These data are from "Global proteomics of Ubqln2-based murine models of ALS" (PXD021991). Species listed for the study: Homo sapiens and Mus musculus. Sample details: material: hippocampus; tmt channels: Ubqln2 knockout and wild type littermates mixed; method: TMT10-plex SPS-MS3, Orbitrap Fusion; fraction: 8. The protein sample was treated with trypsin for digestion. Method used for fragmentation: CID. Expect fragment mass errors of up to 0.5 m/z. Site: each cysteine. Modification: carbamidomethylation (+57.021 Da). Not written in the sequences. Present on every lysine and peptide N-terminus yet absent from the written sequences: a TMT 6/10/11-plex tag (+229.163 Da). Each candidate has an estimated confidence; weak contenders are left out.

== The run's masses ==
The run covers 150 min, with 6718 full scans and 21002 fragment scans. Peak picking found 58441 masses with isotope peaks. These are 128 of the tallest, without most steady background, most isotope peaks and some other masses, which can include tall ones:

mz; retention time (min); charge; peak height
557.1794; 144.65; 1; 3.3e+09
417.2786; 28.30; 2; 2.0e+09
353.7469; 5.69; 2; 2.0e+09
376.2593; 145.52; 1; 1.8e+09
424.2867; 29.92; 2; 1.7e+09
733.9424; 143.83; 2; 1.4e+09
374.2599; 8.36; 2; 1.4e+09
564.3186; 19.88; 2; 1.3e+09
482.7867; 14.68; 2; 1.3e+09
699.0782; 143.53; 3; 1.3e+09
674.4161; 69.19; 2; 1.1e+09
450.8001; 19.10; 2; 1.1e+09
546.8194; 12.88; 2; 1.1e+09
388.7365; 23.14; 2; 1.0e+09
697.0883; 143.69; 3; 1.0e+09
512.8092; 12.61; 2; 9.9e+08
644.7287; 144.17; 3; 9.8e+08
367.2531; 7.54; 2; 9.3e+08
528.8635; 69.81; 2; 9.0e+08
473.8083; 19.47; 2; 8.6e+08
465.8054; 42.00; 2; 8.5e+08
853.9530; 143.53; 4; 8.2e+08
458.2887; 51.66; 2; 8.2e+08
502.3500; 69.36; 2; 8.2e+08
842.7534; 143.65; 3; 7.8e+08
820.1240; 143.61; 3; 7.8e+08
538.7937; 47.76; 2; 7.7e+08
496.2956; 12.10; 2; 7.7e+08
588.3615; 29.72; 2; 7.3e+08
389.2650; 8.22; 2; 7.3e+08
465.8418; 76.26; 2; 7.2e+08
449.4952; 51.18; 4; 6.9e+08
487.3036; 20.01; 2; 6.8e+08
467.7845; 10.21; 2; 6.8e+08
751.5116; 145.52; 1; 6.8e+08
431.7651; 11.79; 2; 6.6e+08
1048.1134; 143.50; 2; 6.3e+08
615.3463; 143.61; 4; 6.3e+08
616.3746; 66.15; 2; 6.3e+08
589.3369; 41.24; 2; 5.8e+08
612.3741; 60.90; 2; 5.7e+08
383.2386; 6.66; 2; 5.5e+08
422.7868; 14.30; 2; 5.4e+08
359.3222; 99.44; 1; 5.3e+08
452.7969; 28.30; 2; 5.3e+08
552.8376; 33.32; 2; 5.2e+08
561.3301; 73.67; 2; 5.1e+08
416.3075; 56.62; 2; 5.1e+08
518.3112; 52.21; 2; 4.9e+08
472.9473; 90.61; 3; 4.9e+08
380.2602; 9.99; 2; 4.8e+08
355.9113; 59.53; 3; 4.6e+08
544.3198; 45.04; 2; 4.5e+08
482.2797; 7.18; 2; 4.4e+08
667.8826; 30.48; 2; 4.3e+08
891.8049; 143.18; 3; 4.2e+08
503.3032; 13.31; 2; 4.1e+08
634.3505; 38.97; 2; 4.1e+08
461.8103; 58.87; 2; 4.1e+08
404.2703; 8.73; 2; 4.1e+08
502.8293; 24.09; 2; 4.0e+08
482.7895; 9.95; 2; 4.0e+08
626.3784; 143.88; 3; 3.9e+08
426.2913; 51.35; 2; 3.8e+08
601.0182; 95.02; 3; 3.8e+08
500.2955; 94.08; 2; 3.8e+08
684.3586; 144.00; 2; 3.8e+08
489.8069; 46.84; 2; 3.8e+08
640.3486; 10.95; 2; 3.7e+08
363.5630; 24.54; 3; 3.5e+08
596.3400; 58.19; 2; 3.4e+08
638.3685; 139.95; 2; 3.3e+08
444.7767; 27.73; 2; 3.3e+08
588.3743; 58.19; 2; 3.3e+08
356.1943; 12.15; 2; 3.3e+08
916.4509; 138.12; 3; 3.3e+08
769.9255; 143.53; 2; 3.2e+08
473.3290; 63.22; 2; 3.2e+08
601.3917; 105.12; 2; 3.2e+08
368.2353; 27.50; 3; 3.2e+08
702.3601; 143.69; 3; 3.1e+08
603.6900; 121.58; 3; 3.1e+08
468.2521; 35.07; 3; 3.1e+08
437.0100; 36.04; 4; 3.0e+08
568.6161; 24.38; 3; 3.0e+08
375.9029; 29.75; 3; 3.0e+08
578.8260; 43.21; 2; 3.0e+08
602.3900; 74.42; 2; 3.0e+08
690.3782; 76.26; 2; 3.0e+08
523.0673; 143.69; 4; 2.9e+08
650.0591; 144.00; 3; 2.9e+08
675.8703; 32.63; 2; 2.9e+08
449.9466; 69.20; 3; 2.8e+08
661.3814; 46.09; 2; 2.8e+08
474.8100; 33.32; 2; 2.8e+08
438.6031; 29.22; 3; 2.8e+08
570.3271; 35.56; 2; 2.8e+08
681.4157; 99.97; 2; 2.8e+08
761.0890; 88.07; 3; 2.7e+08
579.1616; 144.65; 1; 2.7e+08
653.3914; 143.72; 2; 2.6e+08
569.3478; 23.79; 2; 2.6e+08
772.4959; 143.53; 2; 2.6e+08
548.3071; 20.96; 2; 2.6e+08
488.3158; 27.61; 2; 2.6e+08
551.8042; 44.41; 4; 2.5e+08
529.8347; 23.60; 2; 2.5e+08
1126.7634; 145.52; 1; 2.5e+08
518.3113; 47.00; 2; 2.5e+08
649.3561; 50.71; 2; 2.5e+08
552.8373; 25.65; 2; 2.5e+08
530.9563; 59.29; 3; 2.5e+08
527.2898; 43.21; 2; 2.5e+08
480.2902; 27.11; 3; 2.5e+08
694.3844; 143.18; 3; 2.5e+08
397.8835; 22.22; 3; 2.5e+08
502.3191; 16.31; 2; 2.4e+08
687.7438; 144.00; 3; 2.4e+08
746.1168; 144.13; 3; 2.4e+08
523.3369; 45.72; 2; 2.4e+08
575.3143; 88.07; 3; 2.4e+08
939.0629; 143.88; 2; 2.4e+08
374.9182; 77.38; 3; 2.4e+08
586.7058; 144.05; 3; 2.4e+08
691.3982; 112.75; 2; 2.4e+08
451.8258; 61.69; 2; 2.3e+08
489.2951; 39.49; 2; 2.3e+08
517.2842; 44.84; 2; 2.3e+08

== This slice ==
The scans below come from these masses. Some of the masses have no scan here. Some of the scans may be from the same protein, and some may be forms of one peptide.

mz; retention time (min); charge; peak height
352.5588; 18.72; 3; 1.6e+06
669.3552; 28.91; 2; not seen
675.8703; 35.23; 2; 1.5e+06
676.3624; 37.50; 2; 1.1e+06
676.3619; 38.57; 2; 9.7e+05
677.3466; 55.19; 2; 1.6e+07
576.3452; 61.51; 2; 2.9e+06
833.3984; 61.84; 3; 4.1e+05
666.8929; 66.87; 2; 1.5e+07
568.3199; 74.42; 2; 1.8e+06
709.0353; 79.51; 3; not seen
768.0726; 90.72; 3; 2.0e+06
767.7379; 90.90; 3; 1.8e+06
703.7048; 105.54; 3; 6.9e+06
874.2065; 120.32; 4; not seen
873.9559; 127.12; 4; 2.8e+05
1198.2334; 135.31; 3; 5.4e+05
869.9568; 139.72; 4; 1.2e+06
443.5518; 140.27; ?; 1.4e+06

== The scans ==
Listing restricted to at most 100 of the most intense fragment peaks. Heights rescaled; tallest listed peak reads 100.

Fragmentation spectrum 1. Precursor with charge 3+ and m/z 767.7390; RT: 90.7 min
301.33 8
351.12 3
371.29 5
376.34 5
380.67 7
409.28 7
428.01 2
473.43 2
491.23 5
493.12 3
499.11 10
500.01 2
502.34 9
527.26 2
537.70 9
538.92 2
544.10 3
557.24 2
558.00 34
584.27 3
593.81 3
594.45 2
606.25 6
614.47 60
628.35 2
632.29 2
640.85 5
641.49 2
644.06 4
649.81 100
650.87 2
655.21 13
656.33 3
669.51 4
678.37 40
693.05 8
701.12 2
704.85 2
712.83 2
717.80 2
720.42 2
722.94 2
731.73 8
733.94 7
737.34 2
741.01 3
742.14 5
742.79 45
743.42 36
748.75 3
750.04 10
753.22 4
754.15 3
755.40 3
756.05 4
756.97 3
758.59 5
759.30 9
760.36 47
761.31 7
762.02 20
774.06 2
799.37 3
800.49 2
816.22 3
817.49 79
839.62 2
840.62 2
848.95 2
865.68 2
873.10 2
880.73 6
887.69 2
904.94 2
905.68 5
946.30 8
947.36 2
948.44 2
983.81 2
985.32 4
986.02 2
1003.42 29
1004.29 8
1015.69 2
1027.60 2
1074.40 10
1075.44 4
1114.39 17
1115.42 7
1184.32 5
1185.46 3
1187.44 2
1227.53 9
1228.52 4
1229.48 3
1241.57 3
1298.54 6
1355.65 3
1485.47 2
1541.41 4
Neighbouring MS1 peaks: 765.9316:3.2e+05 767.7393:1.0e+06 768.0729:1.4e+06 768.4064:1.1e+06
Candidate: APTGVDSTGVIAGEGPGDDK (prob. 99%)
From: PH domain leucine-rich repeat-containing protein phosphatase 1 (Phlpp1, Q8CHE4)
Assignments: y2 = 491.23 | b3 = 499.11 | b3 iso1 = 500.01 | y8 2+ = 502.34 | y9 2+ = 537.70 | b10 2+ = 558.00 | y3 = 606.25 | b11 2+ = 614.47 | b12 2+ = 649.81 | b5 = 655.21 | b5 iso1 = 656.33 | b13 2+ = 678.37 | y13 2+ = 722.94 | b14 2+ = 742.79 | y5 = 760.36 | y5 iso1 = 761.31 | y6-H2O = 799.37 | y6 = 817.49 | y7 = 946.30 | y7 iso1 = 947.36 | y8-H2O = 985.32 | y8 = 1003.42 | y8 iso1 = 1004.29 | y9 = 1074.40 | y9 iso1 = 1075.44 | b10 = 1114.39 | b10 iso1 = 1115.42 | y10 = 1187.44 | b11 = 1227.53 | b11 iso1 = 1228.52 | b12 = 1298.54 | b13 = 1355.65

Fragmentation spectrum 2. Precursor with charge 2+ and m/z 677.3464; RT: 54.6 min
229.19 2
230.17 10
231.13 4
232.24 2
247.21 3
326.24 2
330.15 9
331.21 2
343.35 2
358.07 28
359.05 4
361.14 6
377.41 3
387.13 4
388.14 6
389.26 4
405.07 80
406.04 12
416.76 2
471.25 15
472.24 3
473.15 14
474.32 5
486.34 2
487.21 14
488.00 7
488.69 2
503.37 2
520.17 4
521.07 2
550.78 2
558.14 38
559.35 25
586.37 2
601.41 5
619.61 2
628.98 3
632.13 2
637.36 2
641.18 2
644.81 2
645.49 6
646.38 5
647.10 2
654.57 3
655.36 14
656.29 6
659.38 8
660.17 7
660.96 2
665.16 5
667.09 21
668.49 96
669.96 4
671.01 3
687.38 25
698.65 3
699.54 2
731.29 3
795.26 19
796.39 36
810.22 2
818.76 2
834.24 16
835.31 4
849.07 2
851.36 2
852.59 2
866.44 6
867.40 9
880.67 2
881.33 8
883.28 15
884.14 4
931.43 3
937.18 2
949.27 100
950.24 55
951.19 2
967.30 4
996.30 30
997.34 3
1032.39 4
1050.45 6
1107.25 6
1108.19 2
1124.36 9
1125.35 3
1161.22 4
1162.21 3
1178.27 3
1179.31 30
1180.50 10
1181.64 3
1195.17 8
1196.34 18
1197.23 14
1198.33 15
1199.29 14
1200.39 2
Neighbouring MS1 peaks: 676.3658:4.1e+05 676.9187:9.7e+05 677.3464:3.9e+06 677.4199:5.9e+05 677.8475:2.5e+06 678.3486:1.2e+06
Candidate: QLSEFDTER (prob. 99%)
From: Cortactin-binding protein 2 (Cttnbp2, B9EJA2)
Assignments: a1 = 330.15 | b1 = 358.07 | b1 iso1 = 359.05 | y3-H2O = 387.13 | y3 = 405.07 | y3 iso1 = 406.04 | b2 = 471.25 | b2 iso1 = 472.24 | y4 = 520.17 | b3 = 558.14 | y5 = 667.09 | prec-H2O 2+ = 668.49 | b4 = 687.38 | y6 = 796.39 | b5 = 834.24 | b5 iso1 = 835.31 | y7 = 883.28 | y7 iso1 = 884.14 | b6-H2O = 931.43 | b6 = 949.27 | b6 iso1 = 950.24 | y8 = 996.30 | y8 iso1 = 997.34 | b7-H2O = 1032.39 | b7 = 1050.45 | b8 = 1179.31 | b8 iso1 = 1180.50

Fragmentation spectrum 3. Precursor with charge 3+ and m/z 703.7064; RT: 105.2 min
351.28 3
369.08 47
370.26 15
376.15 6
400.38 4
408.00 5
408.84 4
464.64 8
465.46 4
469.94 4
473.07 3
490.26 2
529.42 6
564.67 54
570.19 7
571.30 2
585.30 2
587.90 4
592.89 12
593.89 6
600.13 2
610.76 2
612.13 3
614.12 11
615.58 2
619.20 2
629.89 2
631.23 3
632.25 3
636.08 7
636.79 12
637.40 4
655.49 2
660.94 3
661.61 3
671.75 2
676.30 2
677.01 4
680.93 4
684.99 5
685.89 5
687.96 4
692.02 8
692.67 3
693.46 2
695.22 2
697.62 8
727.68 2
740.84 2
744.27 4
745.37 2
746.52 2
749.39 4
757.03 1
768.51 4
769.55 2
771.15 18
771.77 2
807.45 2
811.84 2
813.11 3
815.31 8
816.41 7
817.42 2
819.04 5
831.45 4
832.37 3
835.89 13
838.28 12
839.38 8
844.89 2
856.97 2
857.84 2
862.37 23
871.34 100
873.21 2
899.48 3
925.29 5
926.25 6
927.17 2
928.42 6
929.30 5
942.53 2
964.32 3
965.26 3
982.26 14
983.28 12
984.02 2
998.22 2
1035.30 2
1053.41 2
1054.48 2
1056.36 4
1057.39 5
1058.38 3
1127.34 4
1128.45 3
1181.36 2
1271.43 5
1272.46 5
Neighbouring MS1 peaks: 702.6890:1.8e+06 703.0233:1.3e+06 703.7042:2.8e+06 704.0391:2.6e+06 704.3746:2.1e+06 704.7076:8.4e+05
Candidate: MAQALALQAGSPEDGAPPR (prob. 99%)
From: Liprin-alpha-3 (Ppfia3, P60469)
Assignments: y3 = 369.08 | y3 iso1 = 370.26 | b7 2+ = 464.64 | b9 2+ = 564.67 | b10 2+ = 592.89 | y6 = 612.13 | b4-NH3 = 614.12 | b4 = 631.23 | b11 2+ = 636.79 | prec-H2O 3+ = 697.62 | b5 = 744.27 | b5 iso1 = 745.37 | b6 = 815.31 | b15 2+ = 835.89 | y8 = 838.28 | b16-H2O 2+ or b16-NH3 2+ = 862.37 | b16 2+ = 871.34 | y9 = 925.29 | b7 = 928.42 | b7 iso1 = 929.30 | y10 = 982.26 | y11 = 1053.41

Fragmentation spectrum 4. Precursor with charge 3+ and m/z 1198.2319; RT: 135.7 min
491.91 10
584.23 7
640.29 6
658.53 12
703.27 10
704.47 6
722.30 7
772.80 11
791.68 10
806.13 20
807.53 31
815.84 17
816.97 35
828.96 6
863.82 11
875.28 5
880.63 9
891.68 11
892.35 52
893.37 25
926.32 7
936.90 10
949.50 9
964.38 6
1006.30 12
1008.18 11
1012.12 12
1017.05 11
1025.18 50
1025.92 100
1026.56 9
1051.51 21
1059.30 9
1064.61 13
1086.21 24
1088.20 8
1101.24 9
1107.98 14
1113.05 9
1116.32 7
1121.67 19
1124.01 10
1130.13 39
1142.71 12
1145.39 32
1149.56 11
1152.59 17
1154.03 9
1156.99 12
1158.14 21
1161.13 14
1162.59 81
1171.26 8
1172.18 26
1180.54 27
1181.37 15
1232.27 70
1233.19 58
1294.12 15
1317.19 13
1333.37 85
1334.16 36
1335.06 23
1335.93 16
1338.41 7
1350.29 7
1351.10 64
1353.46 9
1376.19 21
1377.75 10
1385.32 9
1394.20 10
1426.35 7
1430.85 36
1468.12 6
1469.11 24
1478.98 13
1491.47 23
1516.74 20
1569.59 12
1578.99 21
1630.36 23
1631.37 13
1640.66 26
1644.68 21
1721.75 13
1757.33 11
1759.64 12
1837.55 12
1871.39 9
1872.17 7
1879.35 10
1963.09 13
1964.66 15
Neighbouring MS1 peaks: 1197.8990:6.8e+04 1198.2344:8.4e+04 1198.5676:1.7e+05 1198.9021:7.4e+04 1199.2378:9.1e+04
Candidate: MELTSTPSQESAGGDLQSPLTPESINGTDDER picked at isotope +1 (prob. 70%); MELTSTPSQESAGGDLQ[+0.9840]SPLTPESINGTDDER (prob. 5%); MELTSTPSQESAGGDLQSPLTPESIN[+0.9840]GTDDER (prob. 5%); MELTSTPSQ[+0.9840]ESAGGDLQSPLTPESINGTDDER (prob. 5%)
A deamidated peptide is hard to tell from a heavier isotope of the unmodified one.
From: Homer protein homolog 1 (Homer1, Q9Z2Y3)
Assignments for the first candidate: y7 = 806.13 | y15 2+ = 815.84 | b6-NH3 = 875.28 | b6 = 892.35 | b6 iso1 = 893.37 | y9 = 1006.30 | b18 2+ = 1025.18 | y21 2+ = 1086.21 | y22 2+ or b20 2+ = 1130.13 | b21 2+ = 1180.54 | y11 = 1232.27 | y11 iso1 = 1233.19 | y12 = 1333.37 | y26 2+ = 1351.10 | b27 2+ = 1478.98 | b12 = 1491.47 | y15 = 1630.36 | y15 iso1 = 1631.37 | b30 2+ = 1644.68

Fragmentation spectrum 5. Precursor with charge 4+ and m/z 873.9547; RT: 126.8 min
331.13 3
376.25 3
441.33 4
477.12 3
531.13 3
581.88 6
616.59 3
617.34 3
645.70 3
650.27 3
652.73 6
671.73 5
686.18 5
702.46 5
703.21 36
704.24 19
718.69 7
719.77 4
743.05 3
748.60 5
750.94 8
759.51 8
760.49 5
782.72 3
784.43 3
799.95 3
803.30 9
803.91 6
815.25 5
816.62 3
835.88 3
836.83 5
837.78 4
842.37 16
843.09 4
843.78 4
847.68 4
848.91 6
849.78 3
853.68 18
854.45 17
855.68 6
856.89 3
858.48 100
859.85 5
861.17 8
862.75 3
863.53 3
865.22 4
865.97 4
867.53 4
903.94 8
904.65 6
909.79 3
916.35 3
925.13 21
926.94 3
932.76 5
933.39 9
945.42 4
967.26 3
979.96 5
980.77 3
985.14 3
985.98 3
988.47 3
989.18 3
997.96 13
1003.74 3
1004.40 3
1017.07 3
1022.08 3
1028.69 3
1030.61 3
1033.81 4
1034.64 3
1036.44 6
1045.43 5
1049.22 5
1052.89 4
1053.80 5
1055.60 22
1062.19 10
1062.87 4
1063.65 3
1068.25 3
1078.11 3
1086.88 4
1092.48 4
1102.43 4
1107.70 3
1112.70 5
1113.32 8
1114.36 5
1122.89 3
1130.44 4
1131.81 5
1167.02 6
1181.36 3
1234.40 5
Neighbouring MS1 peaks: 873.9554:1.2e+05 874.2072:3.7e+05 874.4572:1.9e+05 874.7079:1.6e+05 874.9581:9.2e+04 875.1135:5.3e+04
Candidate: TPTGNVWM[+15.9949]THEEMESLTAATKPETK (prob. 98%)
From: Liprin-alpha-3 (Ppfia3, P60469)
Assignments: b1 = 331.13 | y1 = 376.25 | y4 or y9 2+ = 703.21 | y11 2+ = 803.30 | y12-H2O 2+ = 858.48 | y13 2+ = 933.39 | y14 2+ = 997.96 | y15 2+ = 1062.19

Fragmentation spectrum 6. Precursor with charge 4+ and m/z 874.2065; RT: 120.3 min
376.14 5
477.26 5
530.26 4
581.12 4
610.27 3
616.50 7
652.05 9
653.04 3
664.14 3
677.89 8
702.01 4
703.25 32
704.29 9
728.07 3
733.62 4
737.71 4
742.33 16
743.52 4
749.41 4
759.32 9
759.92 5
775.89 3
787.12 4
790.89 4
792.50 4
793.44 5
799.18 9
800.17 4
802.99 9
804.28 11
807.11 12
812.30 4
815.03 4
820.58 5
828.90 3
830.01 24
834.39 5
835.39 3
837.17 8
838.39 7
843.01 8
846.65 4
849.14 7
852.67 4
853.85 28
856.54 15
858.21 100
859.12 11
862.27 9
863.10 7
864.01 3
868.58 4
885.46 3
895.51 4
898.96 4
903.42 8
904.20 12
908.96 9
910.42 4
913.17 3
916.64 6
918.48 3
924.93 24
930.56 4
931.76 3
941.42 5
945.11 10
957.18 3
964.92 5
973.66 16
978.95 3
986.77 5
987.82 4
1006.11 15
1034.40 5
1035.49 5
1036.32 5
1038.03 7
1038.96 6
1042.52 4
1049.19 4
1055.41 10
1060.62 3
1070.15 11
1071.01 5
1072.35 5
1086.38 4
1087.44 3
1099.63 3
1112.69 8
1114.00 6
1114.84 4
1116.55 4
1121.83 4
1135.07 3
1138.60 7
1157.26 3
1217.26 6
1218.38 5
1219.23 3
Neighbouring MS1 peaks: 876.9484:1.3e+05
Candidate: TPTGNVWMTHEEM[+15.9949]ESLTAATKPETK picked at isotope +1 (prob. 98%)
From: Liprin-alpha-3 (Ppfia3, P60469)
Assignments: y2 = 477.26 | b10 2+ = 677.89 | y4 = 703.25 | y4 iso1 = 704.29 | b11 2+ = 742.33 | y11 2+ = 802.99 | b12 2+ = 807.11 | b14 2+ = 945.11 | y5 = 1060.62 | y15 2+ = 1070.15 | b8 = 1116.55

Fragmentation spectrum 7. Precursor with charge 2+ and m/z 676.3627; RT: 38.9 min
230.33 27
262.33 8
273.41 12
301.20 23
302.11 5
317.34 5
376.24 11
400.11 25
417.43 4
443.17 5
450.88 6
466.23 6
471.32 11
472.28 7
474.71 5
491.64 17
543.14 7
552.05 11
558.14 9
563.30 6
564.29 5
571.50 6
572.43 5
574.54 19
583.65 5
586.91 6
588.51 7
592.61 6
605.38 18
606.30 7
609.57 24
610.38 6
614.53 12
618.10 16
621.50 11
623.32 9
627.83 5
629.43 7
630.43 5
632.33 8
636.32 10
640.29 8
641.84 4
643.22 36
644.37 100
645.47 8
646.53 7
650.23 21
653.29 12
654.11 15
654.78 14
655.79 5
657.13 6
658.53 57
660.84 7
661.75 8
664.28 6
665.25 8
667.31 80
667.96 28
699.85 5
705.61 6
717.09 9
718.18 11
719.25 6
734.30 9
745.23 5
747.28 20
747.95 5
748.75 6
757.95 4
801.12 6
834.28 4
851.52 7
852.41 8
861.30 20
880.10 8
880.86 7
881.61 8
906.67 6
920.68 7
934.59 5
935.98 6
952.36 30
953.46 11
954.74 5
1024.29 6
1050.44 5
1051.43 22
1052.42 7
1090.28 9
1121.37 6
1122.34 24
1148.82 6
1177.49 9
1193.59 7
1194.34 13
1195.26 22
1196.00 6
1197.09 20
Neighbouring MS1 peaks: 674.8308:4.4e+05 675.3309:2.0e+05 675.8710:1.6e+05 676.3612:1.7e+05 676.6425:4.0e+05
Candidate: AVAFQ[+0.9840]NSQTR (prob. 90%); AVAFQN[+0.9840]SQTR (prob. 10%)
The site of the modification is ambiguous.
From: Cytochrome b-c1 complex subunit 2, mitochondrial (Uqcrc2, Q9DB77)
Assignments for the first candidate: b1 = 301.20 | b2 = 400.11 | a3 = 443.17 | b3 = 471.32 | y5 = 605.38 | y5 iso1 = 606.30 | b4 = 618.10 | prec-H2O 2+ = 667.31 | y6 = 734.30 | b5 = 747.28 | b6 = 861.30 | y8 = 952.36 | y8 iso1 = 953.46 | y9 = 1051.43 | y9 iso1 = 1052.42 | b9 = 1177.49

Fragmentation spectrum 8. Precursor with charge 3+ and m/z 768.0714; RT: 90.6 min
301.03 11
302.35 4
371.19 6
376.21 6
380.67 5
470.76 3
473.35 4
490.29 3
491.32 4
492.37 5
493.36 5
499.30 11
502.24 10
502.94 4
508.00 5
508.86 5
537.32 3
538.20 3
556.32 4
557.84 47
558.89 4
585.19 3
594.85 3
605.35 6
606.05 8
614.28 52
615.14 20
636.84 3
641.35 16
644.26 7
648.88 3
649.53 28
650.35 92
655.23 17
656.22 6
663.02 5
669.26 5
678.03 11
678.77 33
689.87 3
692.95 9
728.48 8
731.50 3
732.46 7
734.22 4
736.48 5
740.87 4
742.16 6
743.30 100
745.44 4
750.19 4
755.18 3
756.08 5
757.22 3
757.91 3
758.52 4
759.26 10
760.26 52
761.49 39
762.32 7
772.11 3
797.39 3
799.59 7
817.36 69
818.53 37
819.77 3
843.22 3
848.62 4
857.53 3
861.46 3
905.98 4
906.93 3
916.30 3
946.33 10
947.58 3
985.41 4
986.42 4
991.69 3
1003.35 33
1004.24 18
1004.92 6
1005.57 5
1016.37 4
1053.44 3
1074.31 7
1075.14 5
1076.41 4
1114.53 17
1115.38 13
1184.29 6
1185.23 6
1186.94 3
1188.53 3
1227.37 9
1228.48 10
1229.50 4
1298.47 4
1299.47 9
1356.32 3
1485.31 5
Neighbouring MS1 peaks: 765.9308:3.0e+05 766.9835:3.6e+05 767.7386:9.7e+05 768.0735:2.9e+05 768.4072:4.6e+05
Candidate: APTGVDSTGVIAGEGPGDDK picked at isotope +1 (prob. 99%)
From: PH domain leucine-rich repeat-containing protein phosphatase 1 (Phlpp1, Q8CHE4)
Assignments: b1 = 301.03 | y1 = 376.21 | y2 = 491.32 | b3 = 499.30 | y8 2+ = 502.24 | b4 = 556.32 | b10 2+ = 557.84 | b11 2+ = 614.28 | b12-NH3 2+ or b12-H2O 2+ = 641.35 | b12 2+ = 650.35 | b5 = 655.23 | b5 iso1 = 656.22 | b13 2+ = 678.77 | b14 2+ or y5-NH3 = 743.30 | y5 = 760.26 | y6 = 817.36 | y6 iso1 = 818.53 | y7 = 946.33 | y8 = 1003.35 | y8 iso1 = 1004.24 | y9 = 1074.31 | y9 iso1 = 1075.14 | b10 = 1114.53 | b10 iso1 = 1115.38

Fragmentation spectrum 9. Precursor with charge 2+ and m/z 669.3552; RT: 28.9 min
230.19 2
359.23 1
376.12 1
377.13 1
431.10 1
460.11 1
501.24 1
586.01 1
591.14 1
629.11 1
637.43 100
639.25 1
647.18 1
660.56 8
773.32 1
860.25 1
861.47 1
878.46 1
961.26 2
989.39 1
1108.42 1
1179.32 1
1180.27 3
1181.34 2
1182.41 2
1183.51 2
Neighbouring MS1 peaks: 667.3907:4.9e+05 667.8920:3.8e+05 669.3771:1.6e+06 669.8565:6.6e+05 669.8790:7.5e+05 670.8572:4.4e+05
Candidate: FTSPQAGASSR (prob. 90%)
From: Cortactin-binding protein 2 (Cttnbp2, B9EJA2)
Assignments: y10 = 961.26

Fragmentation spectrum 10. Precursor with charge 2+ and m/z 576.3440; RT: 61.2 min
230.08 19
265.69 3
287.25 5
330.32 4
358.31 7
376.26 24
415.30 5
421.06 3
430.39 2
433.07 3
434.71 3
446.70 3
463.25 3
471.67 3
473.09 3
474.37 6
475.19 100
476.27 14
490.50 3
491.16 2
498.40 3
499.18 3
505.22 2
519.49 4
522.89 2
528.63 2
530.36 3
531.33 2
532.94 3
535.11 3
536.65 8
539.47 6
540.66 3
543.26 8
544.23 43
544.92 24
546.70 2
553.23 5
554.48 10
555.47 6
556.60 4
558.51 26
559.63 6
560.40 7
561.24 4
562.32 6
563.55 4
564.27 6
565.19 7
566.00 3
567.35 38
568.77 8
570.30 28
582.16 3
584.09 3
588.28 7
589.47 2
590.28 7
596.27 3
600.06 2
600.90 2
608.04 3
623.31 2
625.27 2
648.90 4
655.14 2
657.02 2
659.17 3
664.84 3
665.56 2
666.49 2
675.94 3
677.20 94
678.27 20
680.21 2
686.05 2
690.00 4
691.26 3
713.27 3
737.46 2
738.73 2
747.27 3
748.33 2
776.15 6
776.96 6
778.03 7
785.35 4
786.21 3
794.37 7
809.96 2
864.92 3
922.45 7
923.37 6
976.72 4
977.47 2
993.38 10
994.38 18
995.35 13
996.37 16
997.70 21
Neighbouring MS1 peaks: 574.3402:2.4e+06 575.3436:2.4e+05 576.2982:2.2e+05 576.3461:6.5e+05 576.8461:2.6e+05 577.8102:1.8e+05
Candidate: GAGFDVK (prob. 95%)
From: Voltage-dependent L-type calcium channel subunit alpha-1C (Cacna1c, Q01815)
Assignments: b1 = 287.25 | y1 = 376.26 | b3 = 415.30 | y2 = 475.19 | y2 iso1 = 476.27 | b4-H2O = 544.23 | b4 = 562.32 | prec-H2O 2+ = 567.35 | y3 = 590.28 | b5 = 677.20 | b5 iso1 = 678.27 | y4 = 737.46 | y5 = 794.37

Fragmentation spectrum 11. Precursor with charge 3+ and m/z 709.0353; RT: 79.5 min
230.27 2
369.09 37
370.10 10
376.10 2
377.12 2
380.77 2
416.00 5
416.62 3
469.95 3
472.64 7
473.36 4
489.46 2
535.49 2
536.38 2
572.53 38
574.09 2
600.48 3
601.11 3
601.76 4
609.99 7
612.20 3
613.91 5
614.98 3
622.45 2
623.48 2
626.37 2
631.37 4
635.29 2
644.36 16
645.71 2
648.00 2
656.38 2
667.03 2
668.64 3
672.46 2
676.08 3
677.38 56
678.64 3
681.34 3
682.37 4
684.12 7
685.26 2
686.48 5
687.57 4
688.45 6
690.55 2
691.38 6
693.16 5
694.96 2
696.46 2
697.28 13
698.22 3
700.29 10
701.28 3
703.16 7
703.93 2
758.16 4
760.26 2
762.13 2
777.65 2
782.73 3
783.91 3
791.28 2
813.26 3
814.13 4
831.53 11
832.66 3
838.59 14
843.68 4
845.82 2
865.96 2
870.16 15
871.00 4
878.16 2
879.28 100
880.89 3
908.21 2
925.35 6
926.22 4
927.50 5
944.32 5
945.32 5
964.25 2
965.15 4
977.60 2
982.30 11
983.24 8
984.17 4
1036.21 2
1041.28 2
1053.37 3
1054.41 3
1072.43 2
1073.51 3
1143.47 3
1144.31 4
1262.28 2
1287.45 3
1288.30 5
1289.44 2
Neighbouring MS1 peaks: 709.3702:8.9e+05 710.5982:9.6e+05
Relative to scan 3, this peptide measures about 15.99 Da heavier. Shared peaks include scan 3's y3, y6, y9, y10 and y11. Shifted by that mass, divided by the ion's charge: scan 3's b5 to 760.26, b6 to 831.53, b7 to 944.32, b9 2+ to 572.53, b11 2+ to 644.36.
Candidate: M[+15.9949]AQALALQAGSPEDGAPPR (prob. 99%)
From: Liprin-alpha-3 (Ppfia3, P60469)
Assignments: y3 = 369.09 | y3 iso1 = 370.10 | b9 2+ = 572.53 | y6 = 612.20 | b11 2+ = 644.36 | b5 = 760.26 | b6 = 831.53 | b6 iso1 = 832.66 | b16-H2O 2+ = 870.16 | b16 2+ = 879.28 | y9 = 925.35 | y9 iso1 = 926.22 | b7 = 944.32 | y10 = 982.30 | y10 iso1 = 983.24 | y11 = 1053.37 | b8 = 1072.43 | b9 = 1143.47

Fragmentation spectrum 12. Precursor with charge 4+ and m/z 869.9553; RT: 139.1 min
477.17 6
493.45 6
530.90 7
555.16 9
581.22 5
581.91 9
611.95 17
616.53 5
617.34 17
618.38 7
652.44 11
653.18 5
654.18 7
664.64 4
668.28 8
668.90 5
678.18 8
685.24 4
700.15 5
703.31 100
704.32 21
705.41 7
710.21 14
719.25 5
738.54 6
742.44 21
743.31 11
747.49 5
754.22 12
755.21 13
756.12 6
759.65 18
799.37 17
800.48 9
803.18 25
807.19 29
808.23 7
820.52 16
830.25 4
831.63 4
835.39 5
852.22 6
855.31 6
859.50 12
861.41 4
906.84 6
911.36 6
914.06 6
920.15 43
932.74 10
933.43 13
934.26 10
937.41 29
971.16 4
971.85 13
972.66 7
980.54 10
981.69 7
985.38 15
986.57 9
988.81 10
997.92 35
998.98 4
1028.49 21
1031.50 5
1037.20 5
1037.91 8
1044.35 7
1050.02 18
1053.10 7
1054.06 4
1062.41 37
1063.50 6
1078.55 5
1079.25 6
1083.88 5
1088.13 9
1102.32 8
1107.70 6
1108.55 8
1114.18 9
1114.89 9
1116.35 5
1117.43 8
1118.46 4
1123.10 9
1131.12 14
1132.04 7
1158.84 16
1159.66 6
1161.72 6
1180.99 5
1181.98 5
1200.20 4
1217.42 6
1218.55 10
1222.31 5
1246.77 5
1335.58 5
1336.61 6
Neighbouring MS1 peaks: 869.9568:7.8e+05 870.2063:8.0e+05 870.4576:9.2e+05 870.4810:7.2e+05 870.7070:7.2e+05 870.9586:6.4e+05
Against scan 5, the neutral mass is about 16.00 Da lighter. The peaks in common include that scan's y11 2+, y13 2+, y14 2+ and y15 2+.
Candidate: TPTGNVWMTHEEMESLTAATKPETK (prob. 99%)
From: Liprin-alpha-3 (Ppfia3, P60469)
Assignments: y2 = 477.17 | y8 2+ = 652.44 | b5 = 700.15 | y4 = 703.31 | y4 iso1 = 704.32 | b11 2+ = 742.44 | y16 3+ = 754.22 | y10 2+ = 759.65 | b6 = 799.37 | b6 iso1 = 800.48 | y11 2+ = 803.18 | b12 2+ = 807.19 | y13 2+ = 933.43 | b15 2+ = 980.54 | b7 = 985.38 | b7 iso1 = 986.57 | y14 2+ = 997.92 | y15 2+ = 1062.41 | b18-H2O 2+ = 1114.18 | b8 = 1116.35 | b18 2+ = 1123.10 | b19 2+ = 1158.84 | y6 = 1161.72 | y17 2+ = 1180.99 | b9 = 1217.42 | b10-H2O = 1336.61

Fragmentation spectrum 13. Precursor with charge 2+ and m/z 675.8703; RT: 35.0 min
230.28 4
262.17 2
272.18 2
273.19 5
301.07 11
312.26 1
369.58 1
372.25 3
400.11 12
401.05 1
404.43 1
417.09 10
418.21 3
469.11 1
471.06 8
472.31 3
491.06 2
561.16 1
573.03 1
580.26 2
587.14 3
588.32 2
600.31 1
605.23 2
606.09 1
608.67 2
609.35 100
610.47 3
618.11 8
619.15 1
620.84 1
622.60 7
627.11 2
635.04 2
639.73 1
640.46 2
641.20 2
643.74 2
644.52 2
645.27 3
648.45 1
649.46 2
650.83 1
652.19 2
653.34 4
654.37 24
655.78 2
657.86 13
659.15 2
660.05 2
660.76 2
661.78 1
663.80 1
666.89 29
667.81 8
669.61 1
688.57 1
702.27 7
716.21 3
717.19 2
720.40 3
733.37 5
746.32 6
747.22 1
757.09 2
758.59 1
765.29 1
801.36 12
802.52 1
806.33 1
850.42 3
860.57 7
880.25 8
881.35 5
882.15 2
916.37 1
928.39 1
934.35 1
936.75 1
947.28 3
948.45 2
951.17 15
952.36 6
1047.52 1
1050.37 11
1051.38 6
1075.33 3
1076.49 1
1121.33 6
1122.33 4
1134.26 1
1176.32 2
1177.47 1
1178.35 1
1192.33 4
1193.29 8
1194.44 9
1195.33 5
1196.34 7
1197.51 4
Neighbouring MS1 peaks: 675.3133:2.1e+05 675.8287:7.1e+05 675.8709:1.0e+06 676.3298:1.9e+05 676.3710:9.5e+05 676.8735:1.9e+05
Compared with scan 7, the neutral mass is about 0.98 Da lighter. Recurring here: that scan's b1, b2, b3 and b4.
Candidate: AVAFQNSQTR (prob. 99%)
From: Cytochrome b-c1 complex subunit 2, mitochondrial (Uqcrc2, Q9DB77)
Assignments: a1 = 273.19 | b1 = 301.07 | a2 = 372.25 | b2 = 400.11 | b2 iso1 = 401.05 | b3 = 471.06 | y4 = 491.06 | y5-H2O = 587.14 | b4 = 618.11 | b4 iso1 = 619.15 | prec-H2O 2+ = 666.89 | y6-NH3 = 716.21 | b5 = 746.32 | b5 iso1 = 747.22 | y7 = 880.25 | y7 iso1 = 881.35 | b7 = 947.28 | b7 iso1 = 948.45 | y8 = 951.17 | y8 iso1 = 952.36 | y9 = 1050.37 | y9 iso1 = 1051.38 | b8 = 1075.33 | b8 iso1 = 1076.49

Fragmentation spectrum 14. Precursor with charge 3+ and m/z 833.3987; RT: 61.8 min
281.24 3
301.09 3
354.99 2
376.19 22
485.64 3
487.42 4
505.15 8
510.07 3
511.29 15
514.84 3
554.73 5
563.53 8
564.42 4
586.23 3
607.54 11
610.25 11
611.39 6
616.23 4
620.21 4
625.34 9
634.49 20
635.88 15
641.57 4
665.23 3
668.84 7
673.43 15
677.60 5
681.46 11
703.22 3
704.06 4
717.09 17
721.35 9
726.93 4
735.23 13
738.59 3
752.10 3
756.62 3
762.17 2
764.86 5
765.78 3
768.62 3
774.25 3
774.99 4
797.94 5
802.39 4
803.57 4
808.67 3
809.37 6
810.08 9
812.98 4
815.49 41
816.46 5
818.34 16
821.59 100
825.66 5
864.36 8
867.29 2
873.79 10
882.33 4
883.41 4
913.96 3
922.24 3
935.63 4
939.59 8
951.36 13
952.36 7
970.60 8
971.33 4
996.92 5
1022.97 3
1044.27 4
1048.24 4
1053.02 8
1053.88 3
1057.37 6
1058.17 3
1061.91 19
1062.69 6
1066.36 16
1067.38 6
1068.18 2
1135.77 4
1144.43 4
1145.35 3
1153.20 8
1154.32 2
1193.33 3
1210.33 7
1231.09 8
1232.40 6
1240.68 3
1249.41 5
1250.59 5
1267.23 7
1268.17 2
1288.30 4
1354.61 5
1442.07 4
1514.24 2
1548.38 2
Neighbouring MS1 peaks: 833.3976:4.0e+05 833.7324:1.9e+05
Candidate: APLVASDSSSSGGSDSEDDEK (prob. 99%)
From: Serine/threonine-protein phosphatase 6 regulatory subunit 2 (Ppp6r2, Q8R3Q2)
Assignments: b1 = 301.09 | y1 = 376.19 | y2 = 505.15 | b3 = 511.29 | b4 = 610.25 | b11 2+ = 616.23 | y3 = 620.21 | y10-H2O 2+ = 625.34 | y10 2+ = 634.49 | b12-H2O 2+ = 635.88 | b13 2+ = 673.43 | b5 = 681.46 | b14 2+ = 717.09 | y12 2+ = 721.35 | y4 = 735.23 | y13 2+ = 764.86 | b15 2+ = 774.25 | b16 2+ = 818.34 | y5 = 864.36 | b17-H2O 2+ or b17-NH3 2+ = 873.79 | b17 2+ = 882.33 | b7 = 883.41 | y6 = 951.36 | b9 = 1057.37 | b20 2+ = 1061.91 | y7 = 1066.36 | y7 iso1 = 1067.38 | b10 = 1144.43 | b10 iso1 = 1145.35 | y9 = 1210.33 | y11 = 1354.61

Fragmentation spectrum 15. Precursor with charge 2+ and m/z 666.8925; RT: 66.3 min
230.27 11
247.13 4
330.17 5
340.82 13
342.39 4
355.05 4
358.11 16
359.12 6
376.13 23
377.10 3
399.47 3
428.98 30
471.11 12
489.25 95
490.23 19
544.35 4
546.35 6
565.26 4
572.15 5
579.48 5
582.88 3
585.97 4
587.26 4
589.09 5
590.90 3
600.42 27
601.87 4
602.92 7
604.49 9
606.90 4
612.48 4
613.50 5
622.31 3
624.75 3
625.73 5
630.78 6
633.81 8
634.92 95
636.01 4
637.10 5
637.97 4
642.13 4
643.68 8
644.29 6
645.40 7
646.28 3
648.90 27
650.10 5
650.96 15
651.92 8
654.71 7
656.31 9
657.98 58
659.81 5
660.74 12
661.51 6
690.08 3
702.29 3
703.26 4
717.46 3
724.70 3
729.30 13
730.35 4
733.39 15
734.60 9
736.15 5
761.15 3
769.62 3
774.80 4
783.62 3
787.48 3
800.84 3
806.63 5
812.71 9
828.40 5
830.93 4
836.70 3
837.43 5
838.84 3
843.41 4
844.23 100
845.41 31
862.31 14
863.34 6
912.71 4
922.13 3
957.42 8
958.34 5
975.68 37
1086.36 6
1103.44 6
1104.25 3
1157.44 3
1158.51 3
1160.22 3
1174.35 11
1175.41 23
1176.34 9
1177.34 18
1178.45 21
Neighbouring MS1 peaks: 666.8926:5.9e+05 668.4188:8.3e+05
Candidate: QLEEDLK (prob. 60%); QLEEDIK (prob. 40%)
These differ only by I and L, which have the same mass.
From: Voltage-dependent L-type calcium channel subunit alpha-1C (Cacna1c, Q01815) (or a close relative)
Assignments for the first candidate: a1 = 330.17 | b1 = 358.11 | y1 = 376.13 | y1 iso1 = 377.10 | b2 = 471.11 | y2 = 489.25 | y2 iso1 = 490.23 | y3-NH3 = 587.26 | b3 = 600.42 | y3 = 604.49 | prec-H2O 2+ = 657.98 | b4 = 729.30 | b4 iso1 = 730.35 | y4 = 733.39 | b5 = 844.23 | b5 iso1 = 845.41 | y5 = 862.31 | y5 iso1 = 863.34 | b6 = 957.42 | y6 = 975.68

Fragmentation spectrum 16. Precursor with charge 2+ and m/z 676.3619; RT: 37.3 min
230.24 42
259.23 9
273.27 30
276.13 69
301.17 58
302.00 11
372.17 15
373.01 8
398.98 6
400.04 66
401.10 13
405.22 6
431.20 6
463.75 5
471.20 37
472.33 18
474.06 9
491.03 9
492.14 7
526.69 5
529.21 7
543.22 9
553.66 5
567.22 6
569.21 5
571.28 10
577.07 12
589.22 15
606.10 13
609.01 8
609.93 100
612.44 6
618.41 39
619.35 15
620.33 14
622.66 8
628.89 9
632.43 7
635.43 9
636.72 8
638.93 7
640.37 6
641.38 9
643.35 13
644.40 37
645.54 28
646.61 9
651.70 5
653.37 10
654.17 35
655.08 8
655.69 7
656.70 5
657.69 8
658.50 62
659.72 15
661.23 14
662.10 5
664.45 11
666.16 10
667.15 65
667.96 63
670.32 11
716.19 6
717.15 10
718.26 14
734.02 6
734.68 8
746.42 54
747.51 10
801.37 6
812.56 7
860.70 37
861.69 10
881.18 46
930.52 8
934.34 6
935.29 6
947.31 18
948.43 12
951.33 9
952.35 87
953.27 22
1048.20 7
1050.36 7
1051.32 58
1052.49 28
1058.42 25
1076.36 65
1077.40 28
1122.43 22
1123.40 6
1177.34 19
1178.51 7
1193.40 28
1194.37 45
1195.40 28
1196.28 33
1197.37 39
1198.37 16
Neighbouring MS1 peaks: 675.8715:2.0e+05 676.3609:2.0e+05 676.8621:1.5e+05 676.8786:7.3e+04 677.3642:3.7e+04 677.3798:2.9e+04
The same precursor as scan 7, but 2 min earlier. A modification may sit on another residue here, which would move the fragments between the two sites. The peaks in common include that scan's b1, b2, b3, b4, b9, y8 and y9.
Candidate: AVAFQNSQ[+0.9840]TR (prob. 95%)
From: Cytochrome b-c1 complex subunit 2, mitochondrial (Uqcrc2, Q9DB77)
Assignments: a1 = 273.27 | y2 = 276.13 | b1 = 301.17 | a2 = 372.17 | b2 = 400.04 | b2 iso1 = 401.10 | y3 = 405.22 | b3 = 471.20 | y4-H2O = 474.06 | y5-NH3 = 589.22 | y5 = 606.10 | b4 = 618.41 | b4 iso1 = 619.35 | prec-H2O 2+ = 667.15 | y6-H2O = 716.19 | y6-NH3 = 717.15 | b5 = 746.42 | b5 iso1 = 747.51 | y7 = 881.18 | b7-NH3 = 930.52 | y8-H2O = 934.34 | b7 = 947.31 | b7 iso1 = 948.43 | y8 = 952.35 | y8 iso1 = 953.27 | y9 = 1051.32 | y9 iso1 = 1052.49 | b8-H2O = 1058.42 | b8 = 1076.36 | b8 iso1 = 1077.40 | b9 = 1177.34 | b9 iso1 = 1178.51

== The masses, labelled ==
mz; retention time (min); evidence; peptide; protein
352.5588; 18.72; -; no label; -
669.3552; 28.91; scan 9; FTSPQAGASSR; Cttnbp2
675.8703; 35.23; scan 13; AVAFQNSQTR; Uqcrc2
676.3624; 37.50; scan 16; AVAFQNSQ[+0.9840]TR; Uqcrc2
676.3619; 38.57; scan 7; AVAFQ[+0.9840]NSQTR (site uncertain); Uqcrc2
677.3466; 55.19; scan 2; QLSEFDTER; Cttnbp2
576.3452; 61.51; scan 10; GAGFDVK; Cacna1c
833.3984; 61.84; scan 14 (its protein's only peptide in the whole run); APLVASDSSSSGGSDSEDDEK; Ppp6r2 (rests on one peptide)
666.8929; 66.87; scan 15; QLEEDLK (I or L uncertain); Cacna1c (or a close relative)
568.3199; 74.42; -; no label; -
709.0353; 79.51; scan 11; M[+15.9949]AQALALQAGSPEDGAPPR; Ppfia3
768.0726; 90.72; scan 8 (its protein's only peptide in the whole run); APTGVDSTGVIAGEGPGDDK picked at isotope +1; Phlpp1 (rests on one peptide)
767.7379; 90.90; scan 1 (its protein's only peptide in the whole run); APTGVDSTGVIAGEGPGDDK; Phlpp1 (rests on one peptide)
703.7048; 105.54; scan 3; MAQALALQAGSPEDGAPPR; Ppfia3
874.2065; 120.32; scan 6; TPTGNVWMTHEEM[+15.9949]ESLTAATKPETK picked at isotope +1; Ppfia3
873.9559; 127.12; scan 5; TPTGNVWM[+15.9949]THEEMESLTAATKPETK; Ppfia3
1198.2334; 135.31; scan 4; MELTSTPSQESAGGDLQSPLTPESINGTDDER picked at isotope +1 (uncertain); Homer1
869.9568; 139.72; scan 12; TPTGNVWMTHEEMESLTAATKPETK; Ppfia3
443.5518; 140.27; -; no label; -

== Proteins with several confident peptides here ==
- Scans 2 and 9: 2 peptides of Cortactin-binding protein 2 (Cttnbp2, B9EJA2). These scans cover residues 229-237 and 496-506 of its 1648 residues.
- Scans 3, 5, 6, 11 and 12: 2 peptides of Liprin-alpha-3 (Ppfia3, P60469). These scans cover residues 727-745 and 915-939 of its 1194 residues.
- Scans 10 and 15: 2 peptides of Voltage-dependent L-type calcium channel subunit alpha-1C (Cacna1c, Q01815). These scans cover residues 228-234 and 429-435 of its 2139 residues. 1 of the peptides could also come from a close relative.